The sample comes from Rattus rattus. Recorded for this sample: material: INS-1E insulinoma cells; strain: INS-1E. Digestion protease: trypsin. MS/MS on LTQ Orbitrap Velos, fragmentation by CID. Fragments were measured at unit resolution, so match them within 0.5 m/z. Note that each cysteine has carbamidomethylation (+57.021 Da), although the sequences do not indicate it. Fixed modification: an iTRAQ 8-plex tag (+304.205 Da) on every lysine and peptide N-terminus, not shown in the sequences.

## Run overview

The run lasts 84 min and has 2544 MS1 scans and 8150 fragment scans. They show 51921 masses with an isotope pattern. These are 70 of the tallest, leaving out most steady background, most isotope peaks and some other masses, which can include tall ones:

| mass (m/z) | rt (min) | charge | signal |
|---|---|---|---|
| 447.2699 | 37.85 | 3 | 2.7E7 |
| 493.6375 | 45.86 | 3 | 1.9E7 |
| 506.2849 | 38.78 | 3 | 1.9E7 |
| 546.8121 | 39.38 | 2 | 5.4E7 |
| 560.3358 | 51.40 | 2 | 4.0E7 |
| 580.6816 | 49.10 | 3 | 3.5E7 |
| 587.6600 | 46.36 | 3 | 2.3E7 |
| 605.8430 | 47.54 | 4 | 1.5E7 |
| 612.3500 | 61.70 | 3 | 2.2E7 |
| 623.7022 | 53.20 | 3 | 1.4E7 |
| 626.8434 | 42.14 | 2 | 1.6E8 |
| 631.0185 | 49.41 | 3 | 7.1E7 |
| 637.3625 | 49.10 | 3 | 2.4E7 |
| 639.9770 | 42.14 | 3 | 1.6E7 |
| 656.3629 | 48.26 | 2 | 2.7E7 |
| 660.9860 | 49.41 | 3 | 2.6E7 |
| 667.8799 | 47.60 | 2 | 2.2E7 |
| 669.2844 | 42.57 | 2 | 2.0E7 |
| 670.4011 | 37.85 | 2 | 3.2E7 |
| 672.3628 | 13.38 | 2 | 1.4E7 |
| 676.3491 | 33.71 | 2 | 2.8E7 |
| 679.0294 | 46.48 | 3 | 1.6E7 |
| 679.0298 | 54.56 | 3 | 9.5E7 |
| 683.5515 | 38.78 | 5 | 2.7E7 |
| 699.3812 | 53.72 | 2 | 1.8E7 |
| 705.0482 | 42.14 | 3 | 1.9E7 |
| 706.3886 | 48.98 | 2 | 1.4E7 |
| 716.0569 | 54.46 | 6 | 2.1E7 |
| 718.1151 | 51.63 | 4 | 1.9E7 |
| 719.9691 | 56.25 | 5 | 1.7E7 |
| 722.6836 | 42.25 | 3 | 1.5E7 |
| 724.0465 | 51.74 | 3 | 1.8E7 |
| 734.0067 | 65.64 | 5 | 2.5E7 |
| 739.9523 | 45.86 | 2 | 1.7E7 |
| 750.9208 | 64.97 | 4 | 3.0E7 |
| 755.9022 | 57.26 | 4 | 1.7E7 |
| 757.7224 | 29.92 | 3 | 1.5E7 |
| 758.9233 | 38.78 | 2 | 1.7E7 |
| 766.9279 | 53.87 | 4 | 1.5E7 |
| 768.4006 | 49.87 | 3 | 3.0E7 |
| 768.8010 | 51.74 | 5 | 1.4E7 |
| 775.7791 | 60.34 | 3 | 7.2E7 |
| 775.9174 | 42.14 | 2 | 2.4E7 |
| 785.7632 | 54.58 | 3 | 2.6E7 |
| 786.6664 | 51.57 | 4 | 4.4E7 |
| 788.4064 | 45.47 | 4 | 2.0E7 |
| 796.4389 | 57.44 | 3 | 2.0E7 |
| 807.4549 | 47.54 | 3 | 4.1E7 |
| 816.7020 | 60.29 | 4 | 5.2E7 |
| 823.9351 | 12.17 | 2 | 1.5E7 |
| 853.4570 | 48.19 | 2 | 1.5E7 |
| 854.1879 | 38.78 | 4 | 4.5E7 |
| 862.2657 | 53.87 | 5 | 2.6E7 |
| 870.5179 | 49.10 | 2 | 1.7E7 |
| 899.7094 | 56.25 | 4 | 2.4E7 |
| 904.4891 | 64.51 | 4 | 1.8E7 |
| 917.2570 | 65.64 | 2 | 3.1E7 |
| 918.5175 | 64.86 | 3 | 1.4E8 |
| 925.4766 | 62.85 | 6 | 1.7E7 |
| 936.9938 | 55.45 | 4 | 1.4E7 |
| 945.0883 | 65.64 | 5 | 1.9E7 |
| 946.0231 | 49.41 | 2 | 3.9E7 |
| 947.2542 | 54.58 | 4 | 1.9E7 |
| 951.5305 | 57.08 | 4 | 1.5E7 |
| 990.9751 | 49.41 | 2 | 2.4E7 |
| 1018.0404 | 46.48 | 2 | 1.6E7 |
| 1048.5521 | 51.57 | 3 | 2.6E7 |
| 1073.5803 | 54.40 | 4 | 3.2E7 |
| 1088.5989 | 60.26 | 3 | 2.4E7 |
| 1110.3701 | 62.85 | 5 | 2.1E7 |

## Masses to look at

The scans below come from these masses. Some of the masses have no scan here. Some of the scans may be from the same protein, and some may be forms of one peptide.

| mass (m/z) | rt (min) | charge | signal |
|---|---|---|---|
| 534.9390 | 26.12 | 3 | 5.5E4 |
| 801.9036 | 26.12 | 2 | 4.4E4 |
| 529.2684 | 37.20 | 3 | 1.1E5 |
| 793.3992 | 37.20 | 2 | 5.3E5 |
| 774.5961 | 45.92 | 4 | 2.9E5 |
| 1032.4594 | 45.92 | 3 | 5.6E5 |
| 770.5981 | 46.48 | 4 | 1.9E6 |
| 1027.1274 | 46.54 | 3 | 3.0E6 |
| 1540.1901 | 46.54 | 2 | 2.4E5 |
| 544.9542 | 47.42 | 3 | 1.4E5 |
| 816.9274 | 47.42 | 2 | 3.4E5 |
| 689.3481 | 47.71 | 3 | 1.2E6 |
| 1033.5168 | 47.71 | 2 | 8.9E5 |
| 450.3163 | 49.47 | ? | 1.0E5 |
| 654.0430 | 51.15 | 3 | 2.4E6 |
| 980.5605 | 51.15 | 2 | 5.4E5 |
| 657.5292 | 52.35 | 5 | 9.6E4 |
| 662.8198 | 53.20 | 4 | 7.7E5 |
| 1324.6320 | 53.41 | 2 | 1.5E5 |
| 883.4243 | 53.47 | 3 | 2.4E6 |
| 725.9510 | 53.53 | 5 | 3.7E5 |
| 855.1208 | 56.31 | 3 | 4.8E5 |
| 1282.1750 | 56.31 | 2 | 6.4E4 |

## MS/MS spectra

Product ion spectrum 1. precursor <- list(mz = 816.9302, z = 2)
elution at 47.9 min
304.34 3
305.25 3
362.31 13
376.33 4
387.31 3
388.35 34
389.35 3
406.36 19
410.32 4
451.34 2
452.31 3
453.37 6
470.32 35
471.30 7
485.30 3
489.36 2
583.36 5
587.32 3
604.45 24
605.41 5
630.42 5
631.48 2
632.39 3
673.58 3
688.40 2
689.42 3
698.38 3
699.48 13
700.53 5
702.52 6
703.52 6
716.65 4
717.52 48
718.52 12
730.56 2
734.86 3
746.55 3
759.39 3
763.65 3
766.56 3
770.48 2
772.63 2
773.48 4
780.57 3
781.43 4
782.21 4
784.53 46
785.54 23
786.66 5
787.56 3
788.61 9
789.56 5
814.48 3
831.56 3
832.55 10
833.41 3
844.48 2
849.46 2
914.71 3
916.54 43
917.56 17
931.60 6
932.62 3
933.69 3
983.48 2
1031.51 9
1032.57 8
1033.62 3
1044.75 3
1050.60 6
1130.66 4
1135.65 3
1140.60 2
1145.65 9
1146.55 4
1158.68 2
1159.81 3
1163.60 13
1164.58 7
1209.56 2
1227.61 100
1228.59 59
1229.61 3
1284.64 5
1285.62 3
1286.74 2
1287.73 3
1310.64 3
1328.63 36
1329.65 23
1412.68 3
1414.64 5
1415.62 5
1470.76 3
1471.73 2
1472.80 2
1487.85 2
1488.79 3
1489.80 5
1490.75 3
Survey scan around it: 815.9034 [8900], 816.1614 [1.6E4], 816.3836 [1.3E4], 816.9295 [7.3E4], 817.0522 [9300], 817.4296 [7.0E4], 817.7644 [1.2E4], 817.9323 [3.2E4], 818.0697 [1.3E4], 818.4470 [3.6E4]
Labelled peaks: b1 (406.36), y4-H2O (452.31), y4-NH3 (453.37), y4 (470.32), y4 M+1 (471.30), b2-H2O (485.30), y5 (583.36), a4 (689.42), b4-H2O (699.48), b4-H2O M+1 (700.53), b4 (717.52), b4 M+1 (718.52), b5-H2O (814.48), b5 (832.55), b5 M+1 (833.41), y7 (916.54), y7 M+1 (917.56), y8 (1031.51), b6 (1050.60), y9 (1130.66), a7 (1135.65), b7-H2O (1145.65), b7-H2O M+1 (1146.55), b7 (1163.60), b7 M+1 (1164.58), y10-H2O (1209.56), y10 (1227.61), y10 M+1 (1228.59)
Possible peptides: {"TPVDDW(diox)IPPTR": "probable"}

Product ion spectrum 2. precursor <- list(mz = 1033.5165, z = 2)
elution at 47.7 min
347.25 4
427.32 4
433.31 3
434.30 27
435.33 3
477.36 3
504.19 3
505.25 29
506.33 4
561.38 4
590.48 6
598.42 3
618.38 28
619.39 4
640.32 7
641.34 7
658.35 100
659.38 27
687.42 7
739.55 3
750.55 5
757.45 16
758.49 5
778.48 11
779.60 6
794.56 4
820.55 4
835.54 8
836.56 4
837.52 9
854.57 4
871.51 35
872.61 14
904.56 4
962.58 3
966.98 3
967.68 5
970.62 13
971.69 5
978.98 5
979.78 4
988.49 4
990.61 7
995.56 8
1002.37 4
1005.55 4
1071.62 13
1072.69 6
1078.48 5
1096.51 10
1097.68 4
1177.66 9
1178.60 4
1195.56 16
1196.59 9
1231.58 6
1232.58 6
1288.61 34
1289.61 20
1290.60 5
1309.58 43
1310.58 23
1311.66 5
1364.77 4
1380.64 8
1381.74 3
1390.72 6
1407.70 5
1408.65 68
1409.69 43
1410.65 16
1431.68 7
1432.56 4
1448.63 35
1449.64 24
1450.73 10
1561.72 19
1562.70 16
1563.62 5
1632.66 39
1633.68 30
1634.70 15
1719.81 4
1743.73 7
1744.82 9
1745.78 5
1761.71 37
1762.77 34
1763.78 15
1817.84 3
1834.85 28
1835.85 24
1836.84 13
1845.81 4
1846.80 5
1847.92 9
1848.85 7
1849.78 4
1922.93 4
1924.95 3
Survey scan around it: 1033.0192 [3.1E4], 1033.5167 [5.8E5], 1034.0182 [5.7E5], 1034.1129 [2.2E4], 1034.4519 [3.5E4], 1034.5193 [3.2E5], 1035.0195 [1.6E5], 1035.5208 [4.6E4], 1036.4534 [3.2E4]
Labelled peaks: y3 (347.25), b1 (434.30), b1 M+1 (435.33), a2 (477.36), b2 (505.25), b2 M+1 (506.33), y5 (561.38), a3 (590.48), b3 (618.38), b3 M+1 (619.39), y6-H2O (640.32), y6 (658.35), y6 M+1 (659.38), y7 (757.45), y7 M+1 (758.49), b4 (778.48), b4 M+1 (779.60), b5 (835.54), b5 M+1 (836.56), y8 (871.51), y8 M+1 (872.61), y9 (970.62), y9 M+1 (971.69), b6 (995.56), y10 (1071.62), y10 M+1 (1072.69), b7-H2O (1078.48), b7 (1096.51), b7 M+1 (1097.68), b8-H2O (1177.66), b8-H2O M+1 (1178.60), b8 (1195.56), b8 M+1 (1196.59), y11 (1231.58), y11 M+1 (1232.58), y12 (1288.61), y12 M+1 (1289.61), b9 (1309.58), b9 M+1 (1310.58), a10 (1380.64), b10-H2O (1390.72), b10 (1408.65), b10 M+1 (1409.69), y13-NH3 (1431.68), y13-NH3 M+1 (1432.56), y13 (1448.63), y13 M+1 (1449.64), y14 (1561.72), y14 M+1 (1562.70), y15 (1632.66), y15 M+1 (1633.68), b13 (1719.81), b14-NH3 (1817.84), b14 (1834.85), b14 M+1 (1835.85)
Possible peptides: {"EALCGCTVNVPTLDGR": "confident"}

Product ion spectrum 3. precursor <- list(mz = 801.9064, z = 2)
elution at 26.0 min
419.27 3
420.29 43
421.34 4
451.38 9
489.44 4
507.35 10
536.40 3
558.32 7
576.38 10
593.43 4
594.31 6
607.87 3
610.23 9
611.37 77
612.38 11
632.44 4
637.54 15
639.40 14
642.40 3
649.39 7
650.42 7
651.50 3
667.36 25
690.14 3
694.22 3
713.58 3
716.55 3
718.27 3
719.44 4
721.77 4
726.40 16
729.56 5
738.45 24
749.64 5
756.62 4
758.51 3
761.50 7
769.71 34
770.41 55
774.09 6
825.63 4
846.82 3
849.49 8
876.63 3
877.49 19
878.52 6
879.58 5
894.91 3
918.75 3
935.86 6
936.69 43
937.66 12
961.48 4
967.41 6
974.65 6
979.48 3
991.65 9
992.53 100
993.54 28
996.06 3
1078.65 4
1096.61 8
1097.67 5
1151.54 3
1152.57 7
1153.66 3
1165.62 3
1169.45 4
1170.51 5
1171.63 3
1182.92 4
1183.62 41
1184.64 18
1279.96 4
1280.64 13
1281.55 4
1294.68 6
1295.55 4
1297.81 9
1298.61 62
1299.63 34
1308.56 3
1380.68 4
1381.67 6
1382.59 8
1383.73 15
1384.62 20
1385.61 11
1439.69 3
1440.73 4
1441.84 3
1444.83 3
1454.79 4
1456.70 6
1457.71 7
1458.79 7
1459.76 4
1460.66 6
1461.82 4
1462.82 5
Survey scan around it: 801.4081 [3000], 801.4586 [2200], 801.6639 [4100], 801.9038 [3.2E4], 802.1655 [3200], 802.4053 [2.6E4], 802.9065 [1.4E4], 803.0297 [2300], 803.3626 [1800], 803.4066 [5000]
Labelled peaks: b1 (420.29), b1 M+1 (421.34), y1 (451.38), b2 (507.35), y2-H2O (593.43), y2 (611.37), y2 M+1 (612.38), a3 (639.40), b3-H2O (649.39), b3 (667.36), y3 (726.40), a5 (849.49), b5 (877.49), b5 M+1 (878.52), y5 (936.69), y5 M+1 (937.66), b6 (992.53), b6 M+1 (993.54), y6-H2O (1078.65), y6 (1096.61), y6 M+1 (1097.67), b7 (1152.57), b7 M+1 (1153.66), y7-H2O (1165.62), y7 (1183.62), y7 M+1 (1184.64)
Possible peptides: {"DSCPLDCK": "confident"}

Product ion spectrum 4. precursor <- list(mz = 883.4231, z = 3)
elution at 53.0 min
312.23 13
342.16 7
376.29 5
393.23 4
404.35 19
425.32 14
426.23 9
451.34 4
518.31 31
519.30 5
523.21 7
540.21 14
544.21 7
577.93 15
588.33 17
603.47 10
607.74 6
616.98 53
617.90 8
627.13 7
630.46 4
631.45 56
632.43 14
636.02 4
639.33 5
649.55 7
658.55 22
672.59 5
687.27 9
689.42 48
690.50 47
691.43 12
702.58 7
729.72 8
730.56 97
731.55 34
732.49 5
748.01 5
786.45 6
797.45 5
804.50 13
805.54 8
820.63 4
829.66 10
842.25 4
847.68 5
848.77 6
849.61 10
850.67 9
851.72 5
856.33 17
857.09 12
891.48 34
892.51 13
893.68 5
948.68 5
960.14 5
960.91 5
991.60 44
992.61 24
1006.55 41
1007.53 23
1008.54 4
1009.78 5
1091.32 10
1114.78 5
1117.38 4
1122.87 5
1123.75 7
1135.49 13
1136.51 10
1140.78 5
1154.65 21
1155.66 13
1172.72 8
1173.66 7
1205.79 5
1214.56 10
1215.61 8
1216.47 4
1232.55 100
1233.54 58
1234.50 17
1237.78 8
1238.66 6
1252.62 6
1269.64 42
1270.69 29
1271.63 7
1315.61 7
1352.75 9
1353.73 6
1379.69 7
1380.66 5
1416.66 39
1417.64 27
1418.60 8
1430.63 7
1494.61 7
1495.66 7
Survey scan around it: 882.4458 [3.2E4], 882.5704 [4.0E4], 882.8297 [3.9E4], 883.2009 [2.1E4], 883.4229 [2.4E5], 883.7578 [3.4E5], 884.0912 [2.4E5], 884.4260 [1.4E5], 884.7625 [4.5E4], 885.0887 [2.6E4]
Labelled peaks: y2 (312.23), a1 (376.29), b1 (404.35), y3 (425.32), b2 (518.31), b2 M+1 (519.30), b7(2+) (577.93), y4 (588.33), a3 (603.47), y10(2+) (616.98), b3 (631.45), b3 M+1 (632.43), y5 (689.42), b4 (730.56), b4 M+1 (731.55), y12(2+) (748.01), y6-H2O (786.45), y6 (804.50), y6 M+1 (805.54), y13(2+) (829.66), a5 (849.61), y7 (891.48), y7 M+1 (892.51), y15(2+) (960.14), b6 (991.60), b6 M+1 (992.61), y8 (1006.55), y8 M+1 (1007.53), y9 (1135.49), y9 M+1 (1136.51), b7 (1154.65), b7 M+1 (1155.66), y10-H2O (1214.56), y10-H2O M+1 (1215.61), y10 (1232.55), y10 M+1 (1233.54), b18(2+) (1237.78), b8-NH3 (1252.62), b8 (1269.64), b8 M+1 (1270.69), y11 (1379.69), y11 M+1 (1380.66), b9 (1416.66), b9 M+1 (1417.64), y12 (1494.61), y12 M+1 (1495.66)
Possible peptides: {"VNIVFNYDM(ox)PEDSDTYLHR": "confident"}

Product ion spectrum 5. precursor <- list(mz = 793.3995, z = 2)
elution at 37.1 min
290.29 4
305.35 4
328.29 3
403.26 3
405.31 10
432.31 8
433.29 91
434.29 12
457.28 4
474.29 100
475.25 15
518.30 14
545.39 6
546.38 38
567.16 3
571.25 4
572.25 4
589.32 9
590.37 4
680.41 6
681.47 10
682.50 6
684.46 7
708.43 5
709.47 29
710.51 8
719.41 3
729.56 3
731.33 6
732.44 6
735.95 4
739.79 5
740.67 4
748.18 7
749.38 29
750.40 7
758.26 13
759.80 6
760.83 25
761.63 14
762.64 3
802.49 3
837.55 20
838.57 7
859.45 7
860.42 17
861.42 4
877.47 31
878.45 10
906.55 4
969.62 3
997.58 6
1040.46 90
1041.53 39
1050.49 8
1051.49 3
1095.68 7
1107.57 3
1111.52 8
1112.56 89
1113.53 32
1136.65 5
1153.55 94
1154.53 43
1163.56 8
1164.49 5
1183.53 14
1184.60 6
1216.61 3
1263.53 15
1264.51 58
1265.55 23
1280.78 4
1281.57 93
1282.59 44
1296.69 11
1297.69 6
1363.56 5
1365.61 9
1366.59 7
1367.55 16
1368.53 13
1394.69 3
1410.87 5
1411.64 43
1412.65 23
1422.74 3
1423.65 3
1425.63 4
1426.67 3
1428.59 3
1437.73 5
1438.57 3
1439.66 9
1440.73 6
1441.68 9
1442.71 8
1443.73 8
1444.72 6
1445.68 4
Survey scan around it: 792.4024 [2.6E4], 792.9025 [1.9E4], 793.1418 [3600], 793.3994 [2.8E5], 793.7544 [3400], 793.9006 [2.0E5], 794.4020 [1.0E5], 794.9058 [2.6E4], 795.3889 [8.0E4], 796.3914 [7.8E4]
Labelled peaks: y2 (290.29), y3 (403.26), a1 (405.31), b1 (433.29), b1 M+1 (434.29), y4-NH3 (457.28), y4 (474.29), y4 M+1 (475.25), a2 (518.30), b2 (546.38), y5-H2O (571.25), y5-NH3 (572.25), y5 (589.32), y5 M+1 (590.37), a3 (681.47), b3 (709.47), b3 M+1 (710.51), y6-H2O (731.33), y6 (749.38), y6 M+1 (750.40), b4 (837.55), b4 M+1 (838.57), y7-H2O (859.45), y7-NH3 (860.42), y7-NH3 M+1 (861.42), y7 (877.47), y7 M+1 (878.45), b5 (997.58), y8 (1040.46), y8 M+1 (1041.53), b6 (1112.56), b6 M+1 (1113.53), y9 (1153.55), y9 M+1 (1154.53), b7 (1183.53), b7 M+1 (1184.60), b8 (1296.69), b8 M+1 (1297.69), b9-NH3 (1394.69), b9 (1411.64), b9 M+1 (1412.65)
Possible peptides: {"QLYQCDAIDR": "confident"}

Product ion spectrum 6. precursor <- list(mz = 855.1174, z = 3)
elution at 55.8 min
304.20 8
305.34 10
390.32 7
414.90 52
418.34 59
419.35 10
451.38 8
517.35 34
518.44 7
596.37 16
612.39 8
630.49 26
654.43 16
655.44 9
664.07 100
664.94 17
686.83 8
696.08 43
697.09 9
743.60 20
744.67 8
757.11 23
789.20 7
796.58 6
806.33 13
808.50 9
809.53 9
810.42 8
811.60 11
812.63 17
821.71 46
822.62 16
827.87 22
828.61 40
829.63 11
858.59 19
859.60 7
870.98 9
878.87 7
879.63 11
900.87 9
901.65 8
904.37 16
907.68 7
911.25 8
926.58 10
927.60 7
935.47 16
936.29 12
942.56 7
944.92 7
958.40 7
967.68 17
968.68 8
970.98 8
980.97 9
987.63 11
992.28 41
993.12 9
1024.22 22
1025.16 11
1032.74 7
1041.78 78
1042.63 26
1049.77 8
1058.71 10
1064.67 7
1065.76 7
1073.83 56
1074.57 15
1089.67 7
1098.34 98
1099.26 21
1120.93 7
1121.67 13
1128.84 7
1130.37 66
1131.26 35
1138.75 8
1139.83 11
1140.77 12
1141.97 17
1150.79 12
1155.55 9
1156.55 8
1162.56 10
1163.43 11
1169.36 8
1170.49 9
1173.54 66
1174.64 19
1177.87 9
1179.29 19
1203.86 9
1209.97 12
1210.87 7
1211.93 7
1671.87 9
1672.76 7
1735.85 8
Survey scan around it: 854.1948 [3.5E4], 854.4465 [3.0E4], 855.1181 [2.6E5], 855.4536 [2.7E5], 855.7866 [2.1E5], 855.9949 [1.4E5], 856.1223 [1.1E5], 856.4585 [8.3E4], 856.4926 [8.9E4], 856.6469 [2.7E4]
Labelled peaks: a1 (390.32), y7(2+) (414.90), b1 (418.34), b1 M+1 (419.35), b2 (517.35), b2 M+1 (518.44), y5-NH3 or b3-H2O (612.39), b3 (630.49), y12(2+) (696.08), b4 (743.60), b4 M+1 (744.67), y14(2+) (789.20), y7 (828.61), y7 M+1 (829.63), b5 (858.59), y16(2+) (911.25), y17(2+) (967.68), b6 (987.63), y18(2+) (1024.22), b7 (1058.71), y19-H2O(2+) (1064.67), y19(2+) (1073.83), b13 (1735.85)
Possible peptides: {"LVILDEADAM(ox)TQDAQNALRR": "confident"}

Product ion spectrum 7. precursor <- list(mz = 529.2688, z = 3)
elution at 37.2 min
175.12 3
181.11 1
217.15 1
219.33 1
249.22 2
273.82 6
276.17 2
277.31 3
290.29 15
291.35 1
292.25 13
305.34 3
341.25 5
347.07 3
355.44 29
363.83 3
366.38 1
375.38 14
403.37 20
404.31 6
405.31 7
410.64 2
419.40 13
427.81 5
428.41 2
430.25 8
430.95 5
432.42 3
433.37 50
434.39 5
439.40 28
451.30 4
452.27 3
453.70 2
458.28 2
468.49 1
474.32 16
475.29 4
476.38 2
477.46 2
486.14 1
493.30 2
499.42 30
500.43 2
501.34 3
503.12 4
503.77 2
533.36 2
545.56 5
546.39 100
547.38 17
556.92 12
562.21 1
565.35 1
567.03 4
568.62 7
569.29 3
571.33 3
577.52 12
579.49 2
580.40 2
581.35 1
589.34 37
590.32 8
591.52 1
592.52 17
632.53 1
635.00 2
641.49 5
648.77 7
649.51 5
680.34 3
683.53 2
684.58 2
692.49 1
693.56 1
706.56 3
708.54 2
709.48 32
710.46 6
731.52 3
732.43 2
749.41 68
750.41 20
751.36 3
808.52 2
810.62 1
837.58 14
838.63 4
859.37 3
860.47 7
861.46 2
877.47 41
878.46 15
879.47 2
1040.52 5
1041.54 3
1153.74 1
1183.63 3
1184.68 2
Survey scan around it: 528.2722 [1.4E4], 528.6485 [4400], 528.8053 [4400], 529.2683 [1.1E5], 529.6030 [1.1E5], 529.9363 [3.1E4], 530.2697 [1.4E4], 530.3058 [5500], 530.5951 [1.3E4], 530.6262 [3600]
The same neutral mass as scan 5, at another charge and at about the same time. Recurring here: that scan's b7, y2, y3, y4, y5, y6, y7 and y8.
Labelled peaks: y1 (175.12), y2 (290.29), b3(2+) (355.44), y6(2+) (375.38), y3 (403.37), y3 M+1 (404.31), a1 (405.31), b4(2+) (419.40), b1 (433.37), b1 M+1 (434.39), y7(2+) (439.40), y4 (474.32), y4 M+1 (475.29), b5(2+) (499.42), b2 (546.39), b2 M+1 (547.38), b6(2+) (556.92), y5-H2O (571.33), y9(2+) (577.52), y5 (589.34), y5 M+1 (590.32), b7(2+) (592.52), b9(2+) (706.56), b3 (709.48), b3 M+1 (710.46), y6 (749.41), y6 M+1 (750.41), b4 (837.58), b4 M+1 (838.63), y7-NH3 (860.47), y7-NH3 M+1 (861.46), y7 (877.47), y7 M+1 (878.46), y8 (1040.52), y8 M+1 (1041.54), b7 (1183.63), b7 M+1 (1184.68)
Possible peptides: {"QLYQCDAIDR": "confident"}

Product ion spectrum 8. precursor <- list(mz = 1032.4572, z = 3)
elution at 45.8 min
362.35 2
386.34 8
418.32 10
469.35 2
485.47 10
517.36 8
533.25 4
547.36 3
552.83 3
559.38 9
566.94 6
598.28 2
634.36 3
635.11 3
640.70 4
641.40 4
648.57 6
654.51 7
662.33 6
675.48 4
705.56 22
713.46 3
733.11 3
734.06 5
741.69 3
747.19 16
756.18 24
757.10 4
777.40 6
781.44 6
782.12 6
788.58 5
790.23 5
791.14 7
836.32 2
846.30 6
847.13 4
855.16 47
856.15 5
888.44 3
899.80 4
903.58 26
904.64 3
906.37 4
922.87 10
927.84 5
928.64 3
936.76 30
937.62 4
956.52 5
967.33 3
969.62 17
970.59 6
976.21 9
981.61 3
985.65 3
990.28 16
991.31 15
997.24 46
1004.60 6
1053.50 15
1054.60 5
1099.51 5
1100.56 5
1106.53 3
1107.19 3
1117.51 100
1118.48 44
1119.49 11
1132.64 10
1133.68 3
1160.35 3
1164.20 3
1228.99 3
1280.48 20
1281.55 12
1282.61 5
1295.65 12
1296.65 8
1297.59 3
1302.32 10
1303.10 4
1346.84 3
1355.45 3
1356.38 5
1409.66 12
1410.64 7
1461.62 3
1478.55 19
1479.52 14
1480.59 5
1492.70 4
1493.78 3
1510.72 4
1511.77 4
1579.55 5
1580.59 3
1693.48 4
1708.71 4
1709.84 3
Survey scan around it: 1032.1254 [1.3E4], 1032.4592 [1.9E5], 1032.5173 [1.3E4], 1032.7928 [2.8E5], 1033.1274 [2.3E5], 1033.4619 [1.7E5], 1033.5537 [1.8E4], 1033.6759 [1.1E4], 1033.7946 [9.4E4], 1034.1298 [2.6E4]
Labelled peaks: no assignments
Possible peptides: no confident match

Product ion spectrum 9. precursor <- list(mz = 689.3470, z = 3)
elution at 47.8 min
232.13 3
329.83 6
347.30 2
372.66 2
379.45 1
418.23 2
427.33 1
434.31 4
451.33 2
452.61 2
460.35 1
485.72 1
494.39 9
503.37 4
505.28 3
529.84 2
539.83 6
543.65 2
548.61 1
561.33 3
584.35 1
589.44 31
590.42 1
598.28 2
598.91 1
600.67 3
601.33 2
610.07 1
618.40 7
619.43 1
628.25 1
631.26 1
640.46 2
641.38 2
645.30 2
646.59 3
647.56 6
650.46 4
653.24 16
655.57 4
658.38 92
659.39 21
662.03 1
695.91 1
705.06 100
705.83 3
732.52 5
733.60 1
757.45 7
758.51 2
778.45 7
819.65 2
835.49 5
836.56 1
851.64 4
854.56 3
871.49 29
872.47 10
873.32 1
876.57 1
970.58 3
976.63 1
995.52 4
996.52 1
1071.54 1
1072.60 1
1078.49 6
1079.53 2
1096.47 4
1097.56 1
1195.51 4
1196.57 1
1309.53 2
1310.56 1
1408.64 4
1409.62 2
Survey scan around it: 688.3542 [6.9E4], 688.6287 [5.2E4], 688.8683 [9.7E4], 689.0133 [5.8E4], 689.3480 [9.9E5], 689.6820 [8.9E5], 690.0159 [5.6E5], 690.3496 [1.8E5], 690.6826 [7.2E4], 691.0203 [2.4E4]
The same neutral mass as scan 2, at another charge and at about the same time. The peaks in common include scan 2's b9, b10, y3, y5, y6, y7, y8 and y9.
Labelled peaks: y2 (232.13), y6(2+) (329.83), y3 (347.30), b1 (434.31), b2 (505.28), y5 (561.33), b8-H2O(2+) (589.44), b8(2+) (598.28), b3 (618.40), b3 M+1 (619.43), y6-H2O (640.46), b9(2+) (655.57), y6 (658.38), y6 M+1 (659.39), b10(2+) (705.06), y7 (757.45), y7 M+1 (758.51), b4 (778.45), b5 (835.49), b5 M+1 (836.56), b13-H2O(2+) (851.64), y8 (871.49), y8 M+1 (872.47), y9 (970.58), b6 (995.52), b6 M+1 (996.52), b7-H2O (1078.49), b7-H2O M+1 (1079.53), b7 (1096.47), b7 M+1 (1097.56), b8 (1195.51), b8 M+1 (1196.57), b9 (1309.53), b9 M+1 (1310.56), b10 (1408.64), b10 M+1 (1409.62)
Possible peptides: {"EALCGCTVNVPTLDGR": "confident"}

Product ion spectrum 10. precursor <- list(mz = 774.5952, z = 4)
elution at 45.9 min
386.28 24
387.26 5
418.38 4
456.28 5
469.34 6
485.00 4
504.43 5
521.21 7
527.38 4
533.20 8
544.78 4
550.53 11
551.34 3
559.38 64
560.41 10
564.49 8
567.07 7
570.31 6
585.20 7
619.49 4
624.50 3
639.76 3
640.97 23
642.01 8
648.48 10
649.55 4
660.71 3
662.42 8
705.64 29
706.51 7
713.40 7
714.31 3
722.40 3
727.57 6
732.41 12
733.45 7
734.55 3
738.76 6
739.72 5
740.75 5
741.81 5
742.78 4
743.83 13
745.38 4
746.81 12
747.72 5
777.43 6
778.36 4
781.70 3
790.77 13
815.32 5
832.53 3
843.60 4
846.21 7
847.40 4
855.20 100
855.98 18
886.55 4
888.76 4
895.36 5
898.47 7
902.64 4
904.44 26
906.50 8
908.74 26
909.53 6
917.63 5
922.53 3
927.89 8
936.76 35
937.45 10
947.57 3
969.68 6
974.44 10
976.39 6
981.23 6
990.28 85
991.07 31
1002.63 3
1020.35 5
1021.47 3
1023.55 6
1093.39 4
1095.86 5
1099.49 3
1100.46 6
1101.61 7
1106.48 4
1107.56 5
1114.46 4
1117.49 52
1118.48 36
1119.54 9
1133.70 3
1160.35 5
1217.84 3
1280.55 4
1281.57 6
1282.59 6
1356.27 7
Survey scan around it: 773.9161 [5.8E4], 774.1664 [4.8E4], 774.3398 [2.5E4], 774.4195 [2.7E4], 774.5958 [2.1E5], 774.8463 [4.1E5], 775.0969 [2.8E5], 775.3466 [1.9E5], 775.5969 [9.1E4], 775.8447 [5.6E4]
Labelled peaks: no assignments
Possible peptides: not identified

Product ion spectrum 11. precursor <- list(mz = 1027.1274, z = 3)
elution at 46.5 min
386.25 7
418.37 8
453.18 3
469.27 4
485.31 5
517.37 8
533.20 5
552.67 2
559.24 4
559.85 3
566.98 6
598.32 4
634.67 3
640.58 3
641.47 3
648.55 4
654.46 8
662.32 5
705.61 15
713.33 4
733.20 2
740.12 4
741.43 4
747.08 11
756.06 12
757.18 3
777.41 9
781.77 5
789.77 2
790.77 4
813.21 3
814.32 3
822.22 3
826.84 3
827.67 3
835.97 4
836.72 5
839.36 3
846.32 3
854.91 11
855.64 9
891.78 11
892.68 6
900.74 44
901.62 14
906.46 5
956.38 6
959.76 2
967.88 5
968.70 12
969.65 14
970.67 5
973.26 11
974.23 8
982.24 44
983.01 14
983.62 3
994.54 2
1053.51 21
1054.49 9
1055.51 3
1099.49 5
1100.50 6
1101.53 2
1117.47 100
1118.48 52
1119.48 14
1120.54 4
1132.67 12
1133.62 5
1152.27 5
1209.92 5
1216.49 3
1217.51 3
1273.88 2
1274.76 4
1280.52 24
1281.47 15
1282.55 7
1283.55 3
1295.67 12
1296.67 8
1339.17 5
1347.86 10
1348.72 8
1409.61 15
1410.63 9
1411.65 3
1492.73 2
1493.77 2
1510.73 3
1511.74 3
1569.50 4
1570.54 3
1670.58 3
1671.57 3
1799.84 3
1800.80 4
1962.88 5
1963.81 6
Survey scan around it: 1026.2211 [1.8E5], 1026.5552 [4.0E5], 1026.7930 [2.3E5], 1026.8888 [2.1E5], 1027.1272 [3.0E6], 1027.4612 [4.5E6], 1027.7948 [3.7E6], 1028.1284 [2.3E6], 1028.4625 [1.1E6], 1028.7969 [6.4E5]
Labelled peaks: y3 (386.25), b1 (418.37), b6(2+) (485.31), b2 (517.37), y4 (533.20), y9(2+) (559.24), b7(2+) (566.98), b3 (654.46), y5 (662.32), y11(2+) or b9(2+) (705.61), b4 (741.43), b10-H2O(2+) (747.08), b10(2+) (756.06), y6 (777.41), b12-H2O(2+) or b12-NH3(2+) (891.78), b12(2+) (900.74), y7 (906.46), b6 (969.65), b6 M+1 (970.67), b13-H2O(2+) (973.26), b13(2+) (982.24), y9-H2O (1099.49), y9-NH3 (1100.50), y9-NH3 M+1 (1101.53), y9 (1117.47), y9 M+1 (1118.48), b7 (1132.67), b7 M+1 (1133.62), b16(2+) (1152.27), y10 (1280.52), y10 M+1 (1281.47), b8 (1295.67), b8 M+1 (1296.67), b19(2+) (1347.86), y11 (1409.61), y11 M+1 (1410.63), b10 (1510.73), b10 M+1 (1511.74), y13 (1670.58), b12 (1799.84), b12 M+1 (1800.80), b13 (1962.88), b13 M+1 (1963.81)
Possible peptides: {"IVHSLDYYNTCEYPNEDEM(ox)PNR": "confident"}

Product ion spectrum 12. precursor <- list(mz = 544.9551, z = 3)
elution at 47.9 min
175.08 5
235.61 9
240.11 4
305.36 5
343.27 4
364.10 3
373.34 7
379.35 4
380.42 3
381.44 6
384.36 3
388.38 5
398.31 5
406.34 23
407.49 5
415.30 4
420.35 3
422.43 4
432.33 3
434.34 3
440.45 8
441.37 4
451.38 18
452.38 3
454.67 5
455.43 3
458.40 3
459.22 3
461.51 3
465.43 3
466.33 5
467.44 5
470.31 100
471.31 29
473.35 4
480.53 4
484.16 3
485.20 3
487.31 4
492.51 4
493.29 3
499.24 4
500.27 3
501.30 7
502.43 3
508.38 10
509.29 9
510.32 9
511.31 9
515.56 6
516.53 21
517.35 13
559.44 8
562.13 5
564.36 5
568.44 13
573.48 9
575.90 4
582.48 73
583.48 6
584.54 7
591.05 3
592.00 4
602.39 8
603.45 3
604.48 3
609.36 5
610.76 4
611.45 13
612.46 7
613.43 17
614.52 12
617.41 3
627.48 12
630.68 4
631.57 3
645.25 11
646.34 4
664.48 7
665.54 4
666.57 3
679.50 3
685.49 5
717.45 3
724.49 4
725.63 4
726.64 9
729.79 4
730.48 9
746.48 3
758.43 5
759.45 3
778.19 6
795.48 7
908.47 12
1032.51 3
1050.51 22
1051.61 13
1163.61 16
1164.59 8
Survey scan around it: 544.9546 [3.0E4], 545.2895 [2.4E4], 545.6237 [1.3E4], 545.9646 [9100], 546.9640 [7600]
The same neutral mass as scan 1, at another charge and at about the same time. The peaks in common include that scan's b1, b4, b6, b7 and y4.
Labelled peaks: y1 (175.08), y4(2+) (235.61), y3 (373.34), b1 (406.34), b1 M+1 (407.49), y4 (470.31), y4 M+1 (471.31), y8(2+) (516.53), b7-H2O(2+) (573.48), b7(2+) (582.48), b3 (602.39), b3 M+1 (603.45), b4 (717.45), b6 (1050.51), b6 M+1 (1051.61), b7 (1163.61), b7 M+1 (1164.59)
Possible peptides: {"TPVDDW(diox)IPPTR": "probable"}

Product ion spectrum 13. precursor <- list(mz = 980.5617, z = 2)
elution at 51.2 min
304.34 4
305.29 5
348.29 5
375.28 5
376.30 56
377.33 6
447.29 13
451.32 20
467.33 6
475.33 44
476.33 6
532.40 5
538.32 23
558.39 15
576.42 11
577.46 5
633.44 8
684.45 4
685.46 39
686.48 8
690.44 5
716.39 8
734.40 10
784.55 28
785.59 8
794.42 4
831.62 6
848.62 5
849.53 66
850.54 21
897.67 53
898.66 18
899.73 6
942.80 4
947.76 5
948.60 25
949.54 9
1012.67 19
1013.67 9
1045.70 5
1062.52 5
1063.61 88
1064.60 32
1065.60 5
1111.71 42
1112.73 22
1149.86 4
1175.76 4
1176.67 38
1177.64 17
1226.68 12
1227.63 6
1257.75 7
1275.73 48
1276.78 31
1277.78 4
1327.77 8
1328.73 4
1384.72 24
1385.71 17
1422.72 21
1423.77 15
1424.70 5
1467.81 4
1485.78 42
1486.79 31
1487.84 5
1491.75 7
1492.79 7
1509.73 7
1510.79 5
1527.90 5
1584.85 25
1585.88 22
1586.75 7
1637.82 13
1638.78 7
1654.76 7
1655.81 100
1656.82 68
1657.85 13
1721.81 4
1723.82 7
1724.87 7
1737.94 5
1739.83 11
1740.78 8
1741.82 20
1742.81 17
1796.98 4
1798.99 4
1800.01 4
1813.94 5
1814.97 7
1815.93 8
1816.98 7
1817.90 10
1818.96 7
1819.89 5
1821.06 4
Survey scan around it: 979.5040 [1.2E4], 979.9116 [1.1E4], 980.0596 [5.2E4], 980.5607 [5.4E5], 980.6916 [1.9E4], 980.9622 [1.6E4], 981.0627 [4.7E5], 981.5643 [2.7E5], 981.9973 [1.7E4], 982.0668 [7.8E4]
Labelled peaks: a1 (348.29), b1 (376.30), b1 M+1 (377.33), a2 (447.29), y1 (451.32), b2 (475.33), b2 M+1 (476.33), y2 (538.32), b3-H2O (558.39), b3 (576.42), b3 M+1 (577.46), b4 (633.44), y3 (685.46), y3 M+1 (686.48), b5-H2O (716.39), b5 (734.40), y4 (784.55), y4 M+1 (785.59), b6-H2O (831.62), b6 (849.53), b6 M+1 (850.54), y5 (897.67), y5 M+1 (898.66), b7 (948.60), b7 M+1 (949.54), y6 (1012.67), y6 M+1 (1013.67), b8-H2O (1045.70), b8 (1063.61), b8 M+1 (1064.60), y7 (1111.71), y7 M+1 (1112.73), b9 (1176.67), b9 M+1 (1177.64), y8 (1226.68), y8 M+1 (1227.63), b10-H2O (1257.75), b10 (1275.73), b10 M+1 (1276.78), y9 (1327.77), y9 M+1 (1328.73), y10 (1384.72), y10 M+1 (1385.71), b11 (1422.72), b11 M+1 (1423.77), y11-H2O (1467.81), y11 (1485.78), y11 M+1 (1486.79), b12-H2O (1491.75), b12-H2O M+1 (1492.79), b12 (1509.73), b12 M+1 (1510.79), y12 (1584.85), y12 M+1 (1585.88)
Possible peptides: {"AVTGTDVDIVFSK": "confident"}

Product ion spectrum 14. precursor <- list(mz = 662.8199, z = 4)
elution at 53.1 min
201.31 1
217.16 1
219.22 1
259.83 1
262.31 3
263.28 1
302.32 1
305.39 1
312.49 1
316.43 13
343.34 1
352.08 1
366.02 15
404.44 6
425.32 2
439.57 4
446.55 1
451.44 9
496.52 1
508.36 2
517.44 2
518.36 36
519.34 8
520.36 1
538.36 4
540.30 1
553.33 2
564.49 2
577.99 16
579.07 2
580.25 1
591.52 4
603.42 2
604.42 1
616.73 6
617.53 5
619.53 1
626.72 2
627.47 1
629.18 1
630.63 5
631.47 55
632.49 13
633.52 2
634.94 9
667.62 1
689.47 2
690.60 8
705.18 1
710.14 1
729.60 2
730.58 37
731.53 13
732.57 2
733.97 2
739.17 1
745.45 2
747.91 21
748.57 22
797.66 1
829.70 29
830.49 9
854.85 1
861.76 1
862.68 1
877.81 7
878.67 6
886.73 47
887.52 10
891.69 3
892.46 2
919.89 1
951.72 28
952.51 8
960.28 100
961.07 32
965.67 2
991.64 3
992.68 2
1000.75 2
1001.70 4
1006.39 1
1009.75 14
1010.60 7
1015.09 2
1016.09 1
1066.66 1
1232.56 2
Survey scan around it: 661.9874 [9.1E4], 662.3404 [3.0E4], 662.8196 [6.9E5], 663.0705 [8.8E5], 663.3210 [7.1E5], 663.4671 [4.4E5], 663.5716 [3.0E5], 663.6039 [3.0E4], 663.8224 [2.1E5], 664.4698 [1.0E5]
The same neutral mass as scan 4, in a different charge state and at about the same time. Recurring here: that scan's b4, b6, b7(2+), y7, y10(2+), y12(2+), y13(2+) and y15(2+).
Labelled peaks: b3(2+) (316.43), b4(2+) (366.02), b1 (404.44), b2 (518.36), b2 M+1 (519.34), b7(2+) (577.99), y14(3+) (591.52), a3 (603.42), y10(2+) (616.73), b3 (631.47), b3 M+1 (632.49), y11(2+) (690.60), b4 (730.58), b4 M+1 (731.53), y12(2+) (747.91), y13(2+) (829.70), y14(2+) (886.73), y7 (891.69), y15(2+) (960.28), b6 (991.64), b6 M+1 (992.68), y16(2+) (1009.75)
Possible peptides: {"VNIVFNYDM(ox)PEDSDTYLHR": "confident"}

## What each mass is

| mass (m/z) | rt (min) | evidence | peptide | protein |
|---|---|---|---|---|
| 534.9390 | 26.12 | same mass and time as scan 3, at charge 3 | DSCPLDCK | Srsf3 |
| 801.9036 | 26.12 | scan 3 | DSCPLDCK | Srsf3 |
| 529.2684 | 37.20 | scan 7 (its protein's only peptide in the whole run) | QLYQCDAIDR | Dhx40 (rests on one peptide) |
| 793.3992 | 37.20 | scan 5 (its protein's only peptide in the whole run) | QLYQCDAIDR | Dhx40 (rests on one peptide) |
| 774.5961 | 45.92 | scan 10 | unlabelled | - |
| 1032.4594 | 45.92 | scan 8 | unlabelled | - |
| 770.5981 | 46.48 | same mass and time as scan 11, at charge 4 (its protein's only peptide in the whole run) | IVHSLDYYNTCEYPNEDEM(ox)PNR | Srrt (rests on one peptide) |
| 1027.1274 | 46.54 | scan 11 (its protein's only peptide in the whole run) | IVHSLDYYNTCEYPNEDEM(ox)PNR | Srrt (rests on one peptide) |
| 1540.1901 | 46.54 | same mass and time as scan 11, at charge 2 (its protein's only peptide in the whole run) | IVHSLDYYNTCEYPNEDEM(ox)PNR | Srrt (rests on one peptide) |
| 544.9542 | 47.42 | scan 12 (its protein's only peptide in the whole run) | TPVDDW(diox)IPPTR | Trim25 (rests on one peptide) |
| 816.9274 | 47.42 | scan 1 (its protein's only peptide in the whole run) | TPVDDW(diox)IPPTR | Trim25 (rests on one peptide) |
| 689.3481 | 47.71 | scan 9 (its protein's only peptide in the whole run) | EALCGCTVNVPTLDGR | Dnajb1 (rests on one peptide) |
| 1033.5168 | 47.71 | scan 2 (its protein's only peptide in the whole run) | EALCGCTVNVPTLDGR | Dnajb1 (rests on one peptide) |
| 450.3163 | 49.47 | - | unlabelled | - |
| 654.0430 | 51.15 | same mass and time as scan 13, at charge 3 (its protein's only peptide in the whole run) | AVTGTDVDIVFSK | Tppp3 (rests on one peptide) |
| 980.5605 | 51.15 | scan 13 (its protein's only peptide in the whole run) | AVTGTDVDIVFSK | Tppp3 (rests on one peptide) |
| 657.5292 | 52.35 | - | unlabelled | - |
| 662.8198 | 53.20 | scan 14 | VNIVFNYDM(ox)PEDSDTYLHR | Ddx39a |
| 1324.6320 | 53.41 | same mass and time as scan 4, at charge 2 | VNIVFNYDM(ox)PEDSDTYLHR | Ddx39a |
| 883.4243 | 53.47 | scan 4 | VNIVFNYDM(ox)PEDSDTYLHR | Ddx39a |
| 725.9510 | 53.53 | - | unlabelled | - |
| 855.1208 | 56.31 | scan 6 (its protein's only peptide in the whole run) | LVILDEADAM(ox)TQDAQNALRR | Rfc5 (rests on one peptide) |
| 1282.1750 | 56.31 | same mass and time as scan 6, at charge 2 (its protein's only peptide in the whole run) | LVILDEADAM(ox)TQDAQNALRR | Rfc5 (rests on one peptide) |